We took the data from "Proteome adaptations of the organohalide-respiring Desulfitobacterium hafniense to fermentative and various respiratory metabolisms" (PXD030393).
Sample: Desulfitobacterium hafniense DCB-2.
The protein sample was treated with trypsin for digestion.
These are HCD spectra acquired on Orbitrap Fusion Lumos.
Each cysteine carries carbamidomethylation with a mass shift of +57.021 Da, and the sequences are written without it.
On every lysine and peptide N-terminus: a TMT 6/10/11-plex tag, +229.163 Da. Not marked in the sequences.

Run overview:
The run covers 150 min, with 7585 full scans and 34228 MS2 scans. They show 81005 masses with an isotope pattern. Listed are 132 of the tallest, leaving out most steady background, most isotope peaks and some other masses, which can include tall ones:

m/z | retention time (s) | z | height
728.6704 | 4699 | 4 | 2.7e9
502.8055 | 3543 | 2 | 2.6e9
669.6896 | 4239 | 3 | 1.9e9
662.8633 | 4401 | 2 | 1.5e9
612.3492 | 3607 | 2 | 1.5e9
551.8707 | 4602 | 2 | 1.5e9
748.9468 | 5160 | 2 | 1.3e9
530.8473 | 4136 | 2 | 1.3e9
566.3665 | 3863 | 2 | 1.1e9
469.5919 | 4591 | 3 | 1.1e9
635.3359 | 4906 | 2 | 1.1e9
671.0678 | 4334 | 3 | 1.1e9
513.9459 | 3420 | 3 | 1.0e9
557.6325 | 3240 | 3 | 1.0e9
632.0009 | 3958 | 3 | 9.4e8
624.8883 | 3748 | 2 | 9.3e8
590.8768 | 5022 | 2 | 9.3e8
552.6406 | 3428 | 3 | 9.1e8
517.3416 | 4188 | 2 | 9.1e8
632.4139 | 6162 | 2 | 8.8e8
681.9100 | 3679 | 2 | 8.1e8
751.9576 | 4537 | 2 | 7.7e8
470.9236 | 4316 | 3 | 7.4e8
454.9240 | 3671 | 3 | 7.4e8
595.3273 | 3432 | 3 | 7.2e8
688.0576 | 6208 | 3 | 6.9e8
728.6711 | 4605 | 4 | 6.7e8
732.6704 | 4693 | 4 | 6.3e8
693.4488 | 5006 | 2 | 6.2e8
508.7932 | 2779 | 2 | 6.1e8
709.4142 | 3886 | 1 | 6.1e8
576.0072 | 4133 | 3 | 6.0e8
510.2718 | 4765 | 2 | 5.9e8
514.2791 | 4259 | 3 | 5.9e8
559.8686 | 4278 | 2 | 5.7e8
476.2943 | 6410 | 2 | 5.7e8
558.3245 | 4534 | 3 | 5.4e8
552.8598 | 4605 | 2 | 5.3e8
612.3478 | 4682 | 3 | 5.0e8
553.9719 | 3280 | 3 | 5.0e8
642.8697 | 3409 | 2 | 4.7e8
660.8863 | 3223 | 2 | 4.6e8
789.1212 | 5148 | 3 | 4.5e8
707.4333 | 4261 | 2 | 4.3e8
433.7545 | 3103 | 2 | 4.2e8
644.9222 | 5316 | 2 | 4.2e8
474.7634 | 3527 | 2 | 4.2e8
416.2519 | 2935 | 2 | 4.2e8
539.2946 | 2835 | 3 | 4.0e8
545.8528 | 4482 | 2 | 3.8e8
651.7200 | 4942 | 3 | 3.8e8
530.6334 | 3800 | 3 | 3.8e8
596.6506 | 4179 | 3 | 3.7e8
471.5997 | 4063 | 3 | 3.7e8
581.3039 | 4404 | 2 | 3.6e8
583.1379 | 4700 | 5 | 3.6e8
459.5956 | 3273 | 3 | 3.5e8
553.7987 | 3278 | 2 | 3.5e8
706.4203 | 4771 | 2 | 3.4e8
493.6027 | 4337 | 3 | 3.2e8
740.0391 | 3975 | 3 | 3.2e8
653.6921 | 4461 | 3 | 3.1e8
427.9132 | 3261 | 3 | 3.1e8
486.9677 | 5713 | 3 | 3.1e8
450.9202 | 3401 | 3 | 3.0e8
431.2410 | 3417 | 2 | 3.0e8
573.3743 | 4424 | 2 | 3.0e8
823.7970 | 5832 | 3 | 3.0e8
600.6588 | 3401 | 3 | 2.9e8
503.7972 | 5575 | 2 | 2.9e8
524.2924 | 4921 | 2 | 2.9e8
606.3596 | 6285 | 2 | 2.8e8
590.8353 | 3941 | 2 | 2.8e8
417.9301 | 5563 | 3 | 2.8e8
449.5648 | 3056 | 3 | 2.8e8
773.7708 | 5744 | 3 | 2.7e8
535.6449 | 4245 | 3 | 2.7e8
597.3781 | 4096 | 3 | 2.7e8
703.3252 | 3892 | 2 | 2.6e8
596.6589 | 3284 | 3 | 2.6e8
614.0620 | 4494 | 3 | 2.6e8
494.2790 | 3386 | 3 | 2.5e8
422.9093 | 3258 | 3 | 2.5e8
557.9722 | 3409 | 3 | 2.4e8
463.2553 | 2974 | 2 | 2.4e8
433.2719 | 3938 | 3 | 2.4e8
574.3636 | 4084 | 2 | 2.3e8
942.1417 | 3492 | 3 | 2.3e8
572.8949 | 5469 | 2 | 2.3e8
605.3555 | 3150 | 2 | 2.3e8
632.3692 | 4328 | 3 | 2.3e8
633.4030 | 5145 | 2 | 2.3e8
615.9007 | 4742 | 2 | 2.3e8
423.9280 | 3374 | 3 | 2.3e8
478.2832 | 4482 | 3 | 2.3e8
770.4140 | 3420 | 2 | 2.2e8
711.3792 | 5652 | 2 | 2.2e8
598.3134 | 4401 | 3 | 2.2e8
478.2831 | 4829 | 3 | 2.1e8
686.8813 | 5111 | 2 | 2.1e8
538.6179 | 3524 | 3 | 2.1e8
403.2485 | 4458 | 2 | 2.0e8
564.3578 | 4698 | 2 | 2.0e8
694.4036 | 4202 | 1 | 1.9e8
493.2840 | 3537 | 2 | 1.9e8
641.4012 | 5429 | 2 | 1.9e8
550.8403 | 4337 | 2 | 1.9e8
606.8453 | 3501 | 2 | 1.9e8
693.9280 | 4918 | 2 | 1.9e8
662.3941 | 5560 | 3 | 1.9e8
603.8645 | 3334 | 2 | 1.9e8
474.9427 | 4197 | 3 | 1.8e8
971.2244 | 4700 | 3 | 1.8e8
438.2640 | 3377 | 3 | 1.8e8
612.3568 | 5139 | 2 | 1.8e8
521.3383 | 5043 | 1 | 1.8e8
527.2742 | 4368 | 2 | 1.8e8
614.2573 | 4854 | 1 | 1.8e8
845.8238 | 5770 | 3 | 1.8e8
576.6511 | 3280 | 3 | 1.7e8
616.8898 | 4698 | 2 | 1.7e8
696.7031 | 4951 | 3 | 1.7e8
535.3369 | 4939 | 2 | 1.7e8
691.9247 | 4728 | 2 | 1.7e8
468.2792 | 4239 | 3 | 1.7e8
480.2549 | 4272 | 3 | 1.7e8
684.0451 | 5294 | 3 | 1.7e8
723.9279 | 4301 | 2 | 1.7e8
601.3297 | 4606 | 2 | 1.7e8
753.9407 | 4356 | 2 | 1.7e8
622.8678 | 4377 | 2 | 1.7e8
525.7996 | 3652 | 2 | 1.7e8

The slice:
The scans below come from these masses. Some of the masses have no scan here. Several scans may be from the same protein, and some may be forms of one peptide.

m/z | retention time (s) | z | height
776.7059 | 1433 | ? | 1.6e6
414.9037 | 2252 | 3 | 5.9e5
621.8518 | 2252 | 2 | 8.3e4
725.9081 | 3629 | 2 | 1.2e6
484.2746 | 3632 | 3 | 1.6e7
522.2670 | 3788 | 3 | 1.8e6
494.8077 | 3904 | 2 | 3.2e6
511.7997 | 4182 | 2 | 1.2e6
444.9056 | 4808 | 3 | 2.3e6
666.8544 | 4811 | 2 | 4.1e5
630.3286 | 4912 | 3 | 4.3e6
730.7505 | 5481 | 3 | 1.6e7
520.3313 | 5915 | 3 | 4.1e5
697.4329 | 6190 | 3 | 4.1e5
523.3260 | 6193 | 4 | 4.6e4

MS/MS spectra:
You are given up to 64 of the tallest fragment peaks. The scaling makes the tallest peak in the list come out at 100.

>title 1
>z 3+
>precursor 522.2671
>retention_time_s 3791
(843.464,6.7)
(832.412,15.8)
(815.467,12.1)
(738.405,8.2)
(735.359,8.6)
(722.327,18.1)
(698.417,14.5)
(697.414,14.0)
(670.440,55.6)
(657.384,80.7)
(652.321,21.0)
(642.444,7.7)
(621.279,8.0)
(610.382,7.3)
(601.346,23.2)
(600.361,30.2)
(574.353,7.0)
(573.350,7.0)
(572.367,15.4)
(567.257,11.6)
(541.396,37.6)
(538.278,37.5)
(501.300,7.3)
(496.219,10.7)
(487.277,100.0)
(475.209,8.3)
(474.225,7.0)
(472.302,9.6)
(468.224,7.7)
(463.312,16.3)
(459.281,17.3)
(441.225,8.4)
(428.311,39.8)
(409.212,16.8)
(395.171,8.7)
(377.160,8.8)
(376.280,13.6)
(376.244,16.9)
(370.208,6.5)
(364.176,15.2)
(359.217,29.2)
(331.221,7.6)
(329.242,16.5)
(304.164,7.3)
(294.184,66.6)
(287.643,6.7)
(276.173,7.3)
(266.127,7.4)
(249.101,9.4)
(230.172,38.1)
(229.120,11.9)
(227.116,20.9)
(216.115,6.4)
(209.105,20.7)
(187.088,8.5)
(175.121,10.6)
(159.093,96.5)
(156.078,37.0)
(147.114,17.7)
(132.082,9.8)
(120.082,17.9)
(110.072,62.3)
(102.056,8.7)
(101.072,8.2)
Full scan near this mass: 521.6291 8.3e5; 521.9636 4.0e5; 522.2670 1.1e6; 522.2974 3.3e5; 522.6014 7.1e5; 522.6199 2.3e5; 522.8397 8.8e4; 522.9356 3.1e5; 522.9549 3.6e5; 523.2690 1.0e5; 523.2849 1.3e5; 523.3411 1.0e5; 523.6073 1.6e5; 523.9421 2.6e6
Explained peaks:
y1	156.078
y2	227.116
y3	364.176
y5	621.279
y6	722.327
b1	359.217
b2	487.277
b3	600.361
b4	657.384
b5	843.464
y2-H2O	209.105
y4-H2O	474.225
y4-NH3	475.209
a1	331.221
a2	459.281
a3	572.367
a5	815.467
internal-QH	266.127
internal-EQH-H2O	377.160
internal-EQH	395.171
internal-TEQH	496.219
imm Q	101.072
imm E	102.056
imm H	110.072
imm W	159.093
tag ion	230.172
Proposed sequence: EQLGWTEQHAH [secure]
From: Superfamily I DNA/RNA helicase (Dhaf_0634, B8FV53)

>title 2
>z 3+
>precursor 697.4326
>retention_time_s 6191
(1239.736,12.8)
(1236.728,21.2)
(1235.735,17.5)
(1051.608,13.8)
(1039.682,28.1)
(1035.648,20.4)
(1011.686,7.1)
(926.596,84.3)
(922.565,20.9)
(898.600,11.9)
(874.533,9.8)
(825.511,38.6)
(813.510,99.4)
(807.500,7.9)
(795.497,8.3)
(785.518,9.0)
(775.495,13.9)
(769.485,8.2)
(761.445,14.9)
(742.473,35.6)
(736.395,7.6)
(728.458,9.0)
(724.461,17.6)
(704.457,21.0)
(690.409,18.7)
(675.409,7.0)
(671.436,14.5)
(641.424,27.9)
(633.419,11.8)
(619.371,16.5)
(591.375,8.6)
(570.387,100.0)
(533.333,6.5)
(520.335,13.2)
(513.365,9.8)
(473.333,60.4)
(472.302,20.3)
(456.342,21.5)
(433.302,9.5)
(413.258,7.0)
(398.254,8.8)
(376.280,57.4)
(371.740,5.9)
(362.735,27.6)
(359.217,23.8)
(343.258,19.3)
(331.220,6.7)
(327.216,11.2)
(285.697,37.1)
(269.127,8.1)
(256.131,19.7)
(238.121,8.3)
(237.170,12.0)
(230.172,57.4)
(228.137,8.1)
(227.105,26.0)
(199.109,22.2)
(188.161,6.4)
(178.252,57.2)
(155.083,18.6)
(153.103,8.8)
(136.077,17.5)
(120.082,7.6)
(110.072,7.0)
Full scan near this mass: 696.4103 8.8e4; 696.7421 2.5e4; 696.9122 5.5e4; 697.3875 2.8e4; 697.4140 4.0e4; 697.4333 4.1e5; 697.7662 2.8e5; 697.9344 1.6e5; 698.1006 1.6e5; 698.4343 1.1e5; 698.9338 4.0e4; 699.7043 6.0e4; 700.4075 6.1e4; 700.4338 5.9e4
Explained peaks:
y1	376.280
y2	473.333
y2²⁺	237.170
y3	570.387
y3²⁺	285.697
y4	671.436
y5	728.458
y6	825.511
y6²⁺	413.258
y8	1051.608
b1	343.258
b2	456.342
b3	513.365
b4	641.424
b5	742.473
b6	813.510
b7	926.596
b8	1039.682
y4-H2O²⁺	327.216
y6-H2O	807.500
b5-H2O	724.461
b6-H2O	795.497
a6	785.518
a7	898.600
a8	1011.686
internal-PG	155.083
internal-TP	199.109
internal-PE	227.105
internal-PGT-H2O	238.121
internal-PGT	256.131
tag ion	230.172
Proposed sequence: LIGQTALLPEPGTPPK [secure]
From: Gamma-glutamyltransferase (Dhaf_3867, B8FS95)

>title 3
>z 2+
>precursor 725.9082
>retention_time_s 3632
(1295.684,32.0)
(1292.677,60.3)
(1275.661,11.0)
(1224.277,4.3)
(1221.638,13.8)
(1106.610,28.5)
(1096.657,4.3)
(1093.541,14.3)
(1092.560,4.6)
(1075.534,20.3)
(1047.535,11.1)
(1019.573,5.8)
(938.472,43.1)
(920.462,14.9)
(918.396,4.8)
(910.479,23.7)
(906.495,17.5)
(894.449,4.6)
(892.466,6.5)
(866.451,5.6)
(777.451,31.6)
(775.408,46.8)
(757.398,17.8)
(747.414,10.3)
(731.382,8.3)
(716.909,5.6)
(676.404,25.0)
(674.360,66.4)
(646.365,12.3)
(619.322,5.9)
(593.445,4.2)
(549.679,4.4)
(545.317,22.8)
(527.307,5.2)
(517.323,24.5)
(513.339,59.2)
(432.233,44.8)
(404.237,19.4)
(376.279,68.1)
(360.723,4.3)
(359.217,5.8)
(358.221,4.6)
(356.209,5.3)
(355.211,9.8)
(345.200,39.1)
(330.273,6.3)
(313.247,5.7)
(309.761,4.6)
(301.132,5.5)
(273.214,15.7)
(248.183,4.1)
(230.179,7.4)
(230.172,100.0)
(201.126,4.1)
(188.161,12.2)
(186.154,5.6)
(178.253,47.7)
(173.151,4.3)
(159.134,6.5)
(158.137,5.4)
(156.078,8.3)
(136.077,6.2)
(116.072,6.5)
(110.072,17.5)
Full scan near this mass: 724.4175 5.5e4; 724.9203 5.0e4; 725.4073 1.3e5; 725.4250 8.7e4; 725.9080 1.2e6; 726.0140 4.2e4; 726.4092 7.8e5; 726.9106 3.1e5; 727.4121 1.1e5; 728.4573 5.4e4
Explained peaks:
y1	376.279
y2	513.339
y3	676.404
y4	777.451
y5	906.495
y6	1019.573
y7	1106.610
b1	345.200
b2	432.233
b3	545.317
b4	674.360
b5	775.408
b6	938.472
b7	1075.534
b3-H2O	527.307
b5-H2O	757.398
b6-H2O	920.462
a2	404.237
a3	517.323
a4	646.365
a5	747.414
a6	910.479
a7	1047.535
internal-SI	201.126
internal-YH	301.132
imm H	110.072
imm Y	136.077
tag ion	230.172
Proposed sequence: DSIETYHK [secure]
From: Gamma-glutamyltransferase (Dhaf_3867, B8FS95)

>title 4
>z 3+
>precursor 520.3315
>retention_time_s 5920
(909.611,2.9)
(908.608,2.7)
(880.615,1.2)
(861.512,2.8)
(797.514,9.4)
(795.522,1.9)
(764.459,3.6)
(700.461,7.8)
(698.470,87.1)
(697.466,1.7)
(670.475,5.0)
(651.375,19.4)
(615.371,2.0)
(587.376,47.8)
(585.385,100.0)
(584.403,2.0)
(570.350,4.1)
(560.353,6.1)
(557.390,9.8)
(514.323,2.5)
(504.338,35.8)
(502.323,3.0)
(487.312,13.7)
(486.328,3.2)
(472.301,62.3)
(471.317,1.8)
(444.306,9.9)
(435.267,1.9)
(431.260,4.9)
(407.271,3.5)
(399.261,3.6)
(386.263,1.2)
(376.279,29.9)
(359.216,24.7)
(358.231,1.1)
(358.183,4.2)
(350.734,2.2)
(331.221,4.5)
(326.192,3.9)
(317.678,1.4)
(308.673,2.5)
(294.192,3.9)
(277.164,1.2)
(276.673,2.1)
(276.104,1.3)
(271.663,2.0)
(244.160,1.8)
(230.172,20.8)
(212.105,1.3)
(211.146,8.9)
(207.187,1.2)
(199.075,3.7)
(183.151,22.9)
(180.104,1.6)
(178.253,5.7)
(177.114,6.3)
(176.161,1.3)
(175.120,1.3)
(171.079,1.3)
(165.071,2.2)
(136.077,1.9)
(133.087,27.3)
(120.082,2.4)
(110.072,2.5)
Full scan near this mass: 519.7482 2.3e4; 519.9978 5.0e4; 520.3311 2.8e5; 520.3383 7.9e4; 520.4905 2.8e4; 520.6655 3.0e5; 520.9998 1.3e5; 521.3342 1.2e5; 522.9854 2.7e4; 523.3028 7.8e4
Explained peaks:
y1	376.279
y2	504.338
y3	651.375
y3²⁺	326.192
y4	764.459
y5	861.512
y5²⁺	431.260
b1	359.216
b2	472.301
b3	585.385
b4	698.470
b5	795.522
b6	908.608
y2-H2O	486.328
y2-NH3	487.312
y2-NH3²⁺	244.160
y3-CH4SO	587.376
y3-CH4SO²⁺	294.192
y3-NH3²⁺	317.678
y4-CH4SO	700.461
y5-CH4SO	797.514
y5-CH4SO²⁺	399.261
a1	331.221
a2	444.306
a3	557.390
a4	670.475
a6	880.615
precursor-H2O³⁺	514.323
internal-LP-CO	183.151
internal-LP	211.146
internal-M(+15.99)Q	276.104
internal-PIM(+15.99)	358.183
tag ion	230.172
b6+i	909.611
Proposed sequence: EIILPIM(+15.99)QK [secure]
From: Superfamily I DNA/RNA helicase (Dhaf_0634, B8FV53)

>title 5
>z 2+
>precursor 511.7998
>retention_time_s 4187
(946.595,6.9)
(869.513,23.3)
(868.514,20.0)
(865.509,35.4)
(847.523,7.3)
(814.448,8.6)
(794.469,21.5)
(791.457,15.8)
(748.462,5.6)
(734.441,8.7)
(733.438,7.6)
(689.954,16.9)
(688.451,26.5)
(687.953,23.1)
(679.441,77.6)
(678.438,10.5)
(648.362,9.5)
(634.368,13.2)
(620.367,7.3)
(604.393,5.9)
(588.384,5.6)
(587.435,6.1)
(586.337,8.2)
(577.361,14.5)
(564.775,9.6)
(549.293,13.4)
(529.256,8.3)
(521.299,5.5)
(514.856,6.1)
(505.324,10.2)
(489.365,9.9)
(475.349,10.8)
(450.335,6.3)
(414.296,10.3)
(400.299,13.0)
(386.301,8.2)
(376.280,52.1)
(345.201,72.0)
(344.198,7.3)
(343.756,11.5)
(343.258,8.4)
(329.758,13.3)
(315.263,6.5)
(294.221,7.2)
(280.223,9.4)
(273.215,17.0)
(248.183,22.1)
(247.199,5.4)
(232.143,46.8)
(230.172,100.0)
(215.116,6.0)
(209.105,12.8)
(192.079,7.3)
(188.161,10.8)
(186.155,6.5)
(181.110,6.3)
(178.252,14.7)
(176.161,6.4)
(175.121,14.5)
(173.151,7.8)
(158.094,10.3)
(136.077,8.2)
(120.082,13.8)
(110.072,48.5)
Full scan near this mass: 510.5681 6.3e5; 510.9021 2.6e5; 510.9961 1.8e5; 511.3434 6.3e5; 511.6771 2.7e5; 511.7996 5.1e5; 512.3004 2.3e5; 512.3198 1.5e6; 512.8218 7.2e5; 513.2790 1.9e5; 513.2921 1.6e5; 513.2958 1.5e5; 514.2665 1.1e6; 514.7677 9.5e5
Explained peaks:
y1	175.121
y2	232.143
b1	343.258
b2	414.296
b3	577.361
b5	791.457
y1-NH3	158.094
y2-NH3	215.116
a1	315.263
a2	386.301
imm Y	136.077
tag ion	230.172
Proposed sequence: LAYVDGR [favoured]
From: Gamma-glutamyltransferase (Dhaf_3867, B8FS95), if the peptide is right

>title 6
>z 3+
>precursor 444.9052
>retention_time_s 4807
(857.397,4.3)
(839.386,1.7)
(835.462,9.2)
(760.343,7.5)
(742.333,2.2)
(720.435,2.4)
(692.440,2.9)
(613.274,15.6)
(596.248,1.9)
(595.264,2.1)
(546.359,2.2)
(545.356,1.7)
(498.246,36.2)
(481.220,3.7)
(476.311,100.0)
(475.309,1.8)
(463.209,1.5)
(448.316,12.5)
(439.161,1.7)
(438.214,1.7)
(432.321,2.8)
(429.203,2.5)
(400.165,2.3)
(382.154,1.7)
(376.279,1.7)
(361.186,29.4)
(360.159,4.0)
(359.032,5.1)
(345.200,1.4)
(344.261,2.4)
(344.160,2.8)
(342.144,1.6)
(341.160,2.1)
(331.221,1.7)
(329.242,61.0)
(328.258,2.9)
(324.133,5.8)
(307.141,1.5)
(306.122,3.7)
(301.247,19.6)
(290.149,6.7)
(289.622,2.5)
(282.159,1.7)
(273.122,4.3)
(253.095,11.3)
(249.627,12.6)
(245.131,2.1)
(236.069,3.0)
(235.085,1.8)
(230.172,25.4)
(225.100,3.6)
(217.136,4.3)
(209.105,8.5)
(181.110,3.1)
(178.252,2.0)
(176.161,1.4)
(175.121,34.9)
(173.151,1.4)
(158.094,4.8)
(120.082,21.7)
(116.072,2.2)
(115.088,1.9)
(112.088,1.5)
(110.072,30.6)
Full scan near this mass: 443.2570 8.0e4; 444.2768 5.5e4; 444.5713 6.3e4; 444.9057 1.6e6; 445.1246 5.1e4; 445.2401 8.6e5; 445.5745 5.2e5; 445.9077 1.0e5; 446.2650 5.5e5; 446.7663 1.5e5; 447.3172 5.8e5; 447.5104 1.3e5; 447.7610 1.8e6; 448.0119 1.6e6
Explained peaks:
y1	175.121
y2	290.149
y3	361.186
y4	498.246
y4²⁺	249.627
y5	613.274
y5²⁺	307.141
y6	760.343
y7	857.397
y7²⁺	429.203
b1	329.242
b2	476.311
b4	720.435
b5	835.462
y1-NH3	158.094
y2-NH3	273.122
y3-NH3	344.160
y4-NH3	481.220
y5-H2O	595.264
y5-NH3	596.248
y6-H2O	742.333
y7-H2O	839.386
a1	301.247
a2	448.316
a4	692.440
internal-HA-CO	181.110
internal-HA	209.105
internal-FP-CO	217.136
internal-DH-CO	225.100
internal-FP	245.131
internal-DH	253.095
internal-DHA	324.133
internal-PFD	360.159
internal-FDH	400.165
internal-DHAD	439.161
imm H	110.072
imm R-NH3	112.088
imm F	120.082
tag ion	230.172
Proposed sequence: VFPFDHADR [secure]
From: Superfamily I DNA/RNA helicase (Dhaf_0634, B8FV53)

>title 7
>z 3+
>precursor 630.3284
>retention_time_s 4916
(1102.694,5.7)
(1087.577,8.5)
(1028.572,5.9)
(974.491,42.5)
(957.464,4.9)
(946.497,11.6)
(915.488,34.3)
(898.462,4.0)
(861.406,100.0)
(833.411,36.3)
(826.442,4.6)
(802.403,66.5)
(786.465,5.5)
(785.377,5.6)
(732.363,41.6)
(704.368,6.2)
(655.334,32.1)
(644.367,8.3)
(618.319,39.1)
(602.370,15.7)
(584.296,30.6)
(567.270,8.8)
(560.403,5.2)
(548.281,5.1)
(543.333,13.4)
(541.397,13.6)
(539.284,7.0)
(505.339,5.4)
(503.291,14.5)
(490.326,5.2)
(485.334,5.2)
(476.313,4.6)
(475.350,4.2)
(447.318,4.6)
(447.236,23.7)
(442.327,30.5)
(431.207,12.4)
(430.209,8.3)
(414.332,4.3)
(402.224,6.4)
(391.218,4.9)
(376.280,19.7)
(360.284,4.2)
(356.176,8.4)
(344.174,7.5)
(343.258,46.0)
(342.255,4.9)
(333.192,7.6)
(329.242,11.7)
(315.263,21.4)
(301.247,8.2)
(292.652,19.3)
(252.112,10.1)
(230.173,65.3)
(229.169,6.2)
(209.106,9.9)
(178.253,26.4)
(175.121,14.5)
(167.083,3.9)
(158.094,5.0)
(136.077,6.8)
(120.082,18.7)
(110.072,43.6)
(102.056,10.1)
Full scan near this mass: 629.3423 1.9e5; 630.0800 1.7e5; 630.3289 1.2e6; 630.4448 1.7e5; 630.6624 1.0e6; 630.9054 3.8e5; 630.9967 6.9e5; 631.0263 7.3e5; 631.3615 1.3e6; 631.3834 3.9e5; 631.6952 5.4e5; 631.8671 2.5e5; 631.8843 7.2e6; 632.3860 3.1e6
Explained peaks:
y1	175.121
y3	333.192
y4	447.236
y5	584.296
y5²⁺	292.652
y6	655.334
y7	802.403
y8	915.488
y9	1028.572
b1	343.258
b2	503.291
b3	618.319
b4	732.363
b5	861.406
b6	974.491
b7	1087.577
y1-NH3	158.094
y4-NH3	430.209
y5-NH3	567.270
y7-NH3	785.377
y8-NH3	898.462
b6-NH3	957.464
a1	315.263
a4	704.368
a5	833.411
a6	946.497
internal-AH	209.106
internal-HN	252.112
internal-FAH	356.176
imm E	102.056
imm H	110.072
imm F	120.082
tag ion	230.173
Proposed sequence: LCDNELIFAHNGTR [secure]
From: Superfamily I DNA/RNA helicase (Dhaf_0634, B8FV53)

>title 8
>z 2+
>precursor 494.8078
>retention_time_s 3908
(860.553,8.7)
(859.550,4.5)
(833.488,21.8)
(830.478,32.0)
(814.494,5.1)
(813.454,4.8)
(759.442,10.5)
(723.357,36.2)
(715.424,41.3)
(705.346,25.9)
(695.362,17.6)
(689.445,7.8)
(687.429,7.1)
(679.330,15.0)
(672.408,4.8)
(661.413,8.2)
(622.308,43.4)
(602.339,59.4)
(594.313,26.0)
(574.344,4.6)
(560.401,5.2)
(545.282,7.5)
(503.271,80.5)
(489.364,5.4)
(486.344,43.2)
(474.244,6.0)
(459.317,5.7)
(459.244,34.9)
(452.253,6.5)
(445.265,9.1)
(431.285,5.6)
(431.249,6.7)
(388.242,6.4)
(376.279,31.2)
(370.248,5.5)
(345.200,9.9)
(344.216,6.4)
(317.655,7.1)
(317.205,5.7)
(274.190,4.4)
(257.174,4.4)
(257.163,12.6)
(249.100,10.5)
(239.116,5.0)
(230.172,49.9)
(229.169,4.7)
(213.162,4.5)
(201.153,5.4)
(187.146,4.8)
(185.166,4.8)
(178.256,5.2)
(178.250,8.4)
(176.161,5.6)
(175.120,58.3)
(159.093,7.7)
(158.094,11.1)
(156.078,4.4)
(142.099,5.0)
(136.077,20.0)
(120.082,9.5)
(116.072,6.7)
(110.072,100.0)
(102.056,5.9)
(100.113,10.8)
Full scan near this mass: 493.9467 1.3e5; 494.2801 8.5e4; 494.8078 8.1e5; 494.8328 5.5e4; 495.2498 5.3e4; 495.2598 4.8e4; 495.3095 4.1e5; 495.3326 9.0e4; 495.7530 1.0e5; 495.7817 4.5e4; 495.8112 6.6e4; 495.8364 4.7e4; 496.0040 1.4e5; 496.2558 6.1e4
Explained peaks:
y1	175.120
y2	274.190
y4	486.344
y6	672.408
b1	317.205
b2	388.242
b3	503.271
b4	602.339
b5	715.424
b6	814.494
y1-NH3	158.094
y2-NH3	257.163
y3-NH3	370.248
a4	574.344
a5	687.429
tag ion	230.172
Proposed sequence: SADVLVR [probable]
From: Superfamily I DNA/RNA helicase (Dhaf_0634, B8FV53)

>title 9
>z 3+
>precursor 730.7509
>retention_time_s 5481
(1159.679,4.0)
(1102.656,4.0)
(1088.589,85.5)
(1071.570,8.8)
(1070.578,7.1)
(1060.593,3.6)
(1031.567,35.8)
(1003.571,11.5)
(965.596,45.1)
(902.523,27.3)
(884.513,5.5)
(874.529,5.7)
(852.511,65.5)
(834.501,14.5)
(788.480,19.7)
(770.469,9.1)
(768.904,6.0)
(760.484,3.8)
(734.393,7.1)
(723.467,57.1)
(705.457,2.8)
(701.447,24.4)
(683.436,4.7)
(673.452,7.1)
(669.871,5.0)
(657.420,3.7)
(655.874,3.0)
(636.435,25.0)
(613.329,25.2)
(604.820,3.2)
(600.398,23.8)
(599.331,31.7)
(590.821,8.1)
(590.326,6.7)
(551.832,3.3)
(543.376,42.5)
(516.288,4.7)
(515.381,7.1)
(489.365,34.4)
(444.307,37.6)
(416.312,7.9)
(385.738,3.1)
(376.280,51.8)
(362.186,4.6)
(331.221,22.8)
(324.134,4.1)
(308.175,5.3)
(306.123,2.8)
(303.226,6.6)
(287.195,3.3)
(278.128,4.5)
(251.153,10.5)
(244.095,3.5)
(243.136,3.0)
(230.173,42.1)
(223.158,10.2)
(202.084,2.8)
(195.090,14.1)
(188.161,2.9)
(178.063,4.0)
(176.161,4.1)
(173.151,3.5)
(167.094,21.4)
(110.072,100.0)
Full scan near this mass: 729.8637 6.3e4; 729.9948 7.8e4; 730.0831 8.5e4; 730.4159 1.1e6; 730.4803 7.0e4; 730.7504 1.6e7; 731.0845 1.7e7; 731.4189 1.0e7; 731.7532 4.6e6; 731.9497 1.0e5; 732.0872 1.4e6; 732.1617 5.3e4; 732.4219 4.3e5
Explained peaks:
y1	376.280
y2	489.365
y3	636.435
y4	723.467
y5	852.511
y6	965.596
y7	1102.656
y7²⁺	551.832
y8	1159.679
b1	331.221
b2	444.307
b3	543.376
b4	600.398
b5	701.447
b6	788.480
b7	902.523
b8	1031.567
b9	1088.589
b10²⁺	613.329
b11²⁺	669.871
b12²⁺	734.393
y4-H2O	705.457
y5-H2O	834.501
b5-H2O	683.436
b6-H2O	770.469
b7-H2O	884.513
b9-H2O	1070.578
b9-NH3	1071.570
b10-NH3²⁺	604.820
b13-H2O²⁺	768.904
a1	303.226
a2	416.312
a3	515.381
a5	673.452
a6	760.484
a7	874.529
a8	1003.571
a9	1060.593
internal-GH-CO	167.094
internal-GH	195.090
internal-SN	202.084
internal-HL-CO	223.158
internal-LE	243.136
internal-NE	244.095
internal-HL	251.153
internal-EGH-H2O	306.123
internal-GHL	308.175
internal-EGH	324.134
imm H	110.072
tag ion	230.173
Proposed sequence: TLVGTSNEGHLESFLK [secure]
From: Superfamily I DNA/RNA helicase (Dhaf_0634, B8FV53)

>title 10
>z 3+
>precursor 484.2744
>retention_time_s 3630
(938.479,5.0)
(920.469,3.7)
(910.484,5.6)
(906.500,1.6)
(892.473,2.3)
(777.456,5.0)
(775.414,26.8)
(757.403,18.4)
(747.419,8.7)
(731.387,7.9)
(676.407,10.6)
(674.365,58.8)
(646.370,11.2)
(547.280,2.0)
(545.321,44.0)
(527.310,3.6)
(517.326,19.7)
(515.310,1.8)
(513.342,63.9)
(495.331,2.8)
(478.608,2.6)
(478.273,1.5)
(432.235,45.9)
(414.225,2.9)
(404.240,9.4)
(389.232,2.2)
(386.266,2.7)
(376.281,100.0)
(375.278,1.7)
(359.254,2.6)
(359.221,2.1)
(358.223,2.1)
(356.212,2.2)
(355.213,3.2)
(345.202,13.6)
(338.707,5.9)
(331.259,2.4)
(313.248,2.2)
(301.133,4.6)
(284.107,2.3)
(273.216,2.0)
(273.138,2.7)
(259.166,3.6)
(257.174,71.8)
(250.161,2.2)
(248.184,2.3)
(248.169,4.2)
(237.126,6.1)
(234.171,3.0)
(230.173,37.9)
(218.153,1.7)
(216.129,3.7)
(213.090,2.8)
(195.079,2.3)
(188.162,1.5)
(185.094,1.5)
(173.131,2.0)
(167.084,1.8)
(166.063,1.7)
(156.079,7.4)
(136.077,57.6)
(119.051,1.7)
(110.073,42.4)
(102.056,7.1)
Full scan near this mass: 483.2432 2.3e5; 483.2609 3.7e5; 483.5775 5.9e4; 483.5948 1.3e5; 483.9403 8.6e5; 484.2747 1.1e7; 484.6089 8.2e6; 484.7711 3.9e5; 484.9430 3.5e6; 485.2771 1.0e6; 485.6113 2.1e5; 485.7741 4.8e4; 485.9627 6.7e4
Same neutral mass as scan 3, in a different charge state and at about the same time. Recurring here: scan 3's b4, b5, b6, y1, y2, y3, y4 and y5.
Explained peaks:
y1	376.281
y2	513.342
y2²⁺	257.174
y3	676.407
y3²⁺	338.707
y4	777.456
y4²⁺	389.232
y5	906.500
b1	345.202
b2	432.235
b3	545.321
b4	674.365
b5	775.414
b6	938.479
y1-NH3	359.254
y2-H2O	495.331
b2-H2O	414.225
b3-H2O	527.310
b5-H2O	757.403
b6-H2O	920.469
a2	404.240
a3	517.326
a4	646.370
a5	747.419
a6	910.484
precursor-H2O³⁺	478.273
internal-YH-CO	273.138
internal-YH	301.133
imm E	102.056
imm H	110.073
imm Y	136.077
tag ion	230.173
precursor-H2O³⁺+i	478.608
Proposed sequence: DSIETYHK [secure]
From: Gamma-glutamyltransferase (Dhaf_3867, B8FS95)

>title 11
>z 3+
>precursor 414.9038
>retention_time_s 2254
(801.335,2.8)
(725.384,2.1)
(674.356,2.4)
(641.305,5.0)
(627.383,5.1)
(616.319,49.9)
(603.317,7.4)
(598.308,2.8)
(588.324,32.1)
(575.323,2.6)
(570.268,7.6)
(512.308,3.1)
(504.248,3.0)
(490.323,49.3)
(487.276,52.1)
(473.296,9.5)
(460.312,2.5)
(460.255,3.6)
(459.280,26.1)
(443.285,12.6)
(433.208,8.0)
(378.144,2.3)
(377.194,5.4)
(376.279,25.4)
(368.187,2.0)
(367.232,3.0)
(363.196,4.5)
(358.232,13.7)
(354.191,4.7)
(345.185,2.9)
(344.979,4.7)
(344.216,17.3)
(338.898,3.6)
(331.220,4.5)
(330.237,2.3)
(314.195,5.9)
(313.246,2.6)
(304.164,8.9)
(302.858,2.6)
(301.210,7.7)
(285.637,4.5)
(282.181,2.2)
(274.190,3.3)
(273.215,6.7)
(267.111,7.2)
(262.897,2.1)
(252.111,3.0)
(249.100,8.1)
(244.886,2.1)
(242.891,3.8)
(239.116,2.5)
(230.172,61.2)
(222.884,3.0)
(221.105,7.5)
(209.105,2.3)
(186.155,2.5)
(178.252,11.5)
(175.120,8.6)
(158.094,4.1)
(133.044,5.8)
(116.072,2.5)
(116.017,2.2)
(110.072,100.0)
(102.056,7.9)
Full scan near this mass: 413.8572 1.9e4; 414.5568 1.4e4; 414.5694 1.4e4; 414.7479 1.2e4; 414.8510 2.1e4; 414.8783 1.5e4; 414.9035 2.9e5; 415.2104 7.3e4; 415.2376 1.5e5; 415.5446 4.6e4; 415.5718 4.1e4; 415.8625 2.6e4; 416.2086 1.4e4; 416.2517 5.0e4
Explained peaks:
y1	376.279
y2	490.323
y3	627.383
y3²⁺	314.195
b1	301.210
b2	358.232
b3	487.276
b4	616.319
b5²⁺	377.194
y2-NH3	473.296
b4-H2O	598.308
b5-H2O²⁺	368.187
a1	273.215
a2	330.237
a3	459.280
a4	588.324
internal-EH-CO	239.116
internal-EH-H2O	249.100
internal-HN	252.111
internal-EH	267.111
imm E	102.056
imm H	110.072
tag ion	230.172
Proposed sequence: AGEEHNK [secure]
From: Superfamily I DNA/RNA helicase (Dhaf_0634, B8FV53)
Apparently also in the isolation window: NVCAHEER, charge 3, m/z 415.21; its peaks: y1 175.120, y2 304.164, y3 433.208, b2 443.285, y4 570.268, b3 603.317, y5 641.305, b4 674.356, y6 801.335

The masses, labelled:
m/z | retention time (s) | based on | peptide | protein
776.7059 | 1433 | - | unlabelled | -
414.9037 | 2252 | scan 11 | AGEEHNK | Superfamily I DNA/RNA helicase (B8FV53)
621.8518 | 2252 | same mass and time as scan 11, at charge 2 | AGEEHNK | Superfamily I DNA/RNA helicase (B8FV53)
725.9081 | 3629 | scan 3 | DSIETYHK | Gamma-glutamyltransferase (B8FS95)
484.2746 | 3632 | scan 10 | DSIETYHK | Gamma-glutamyltransferase (B8FS95)
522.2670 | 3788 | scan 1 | EQLGWTEQHAH | Superfamily I DNA/RNA helicase (B8FV53)
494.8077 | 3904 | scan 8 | SADVLVR | Superfamily I DNA/RNA helicase (B8FV53)
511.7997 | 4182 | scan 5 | LAYVDGR (uncertain) | Gamma-glutamyltransferase (B8FS95), if the peptide is right
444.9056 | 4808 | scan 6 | VFPFDHADR | Superfamily I DNA/RNA helicase (B8FV53)
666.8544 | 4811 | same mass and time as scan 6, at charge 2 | VFPFDHADR | Superfamily I DNA/RNA helicase (B8FV53)
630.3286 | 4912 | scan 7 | LCDNELIFAHNGTR | Superfamily I DNA/RNA helicase (B8FV53)
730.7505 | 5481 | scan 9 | TLVGTSNEGHLESFLK | Superfamily I DNA/RNA helicase (B8FV53)
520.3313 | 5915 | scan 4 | EIILPIM(+15.99)QK | Superfamily I DNA/RNA helicase (B8FV53)
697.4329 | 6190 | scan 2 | LIGQTALLPEPGTPPK | Gamma-glutamyltransferase (B8FS95)
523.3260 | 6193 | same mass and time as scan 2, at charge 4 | LIGQTALLPEPGTPPK | Gamma-glutamyltransferase (B8FS95)

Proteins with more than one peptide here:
- Scans 1, 4, 6, 7, 8, 9 and 11: 7 peptides of Superfamily I DNA/RNA helicase (Dhaf_0634, B8FV53). These scans cover residues 65-78, 168-176, 314-320, 657-672, 1138-1146, 1161-1167 and 1524-1534 of its 1584 residues.
- Scans 2, 3 and 10: 2 peptides of Gamma-glutamyltransferase (Dhaf_3867, B8FS95). These scans cover residues 289-296 and 337-352 of its 535 residues. Scan 5 may belong here too.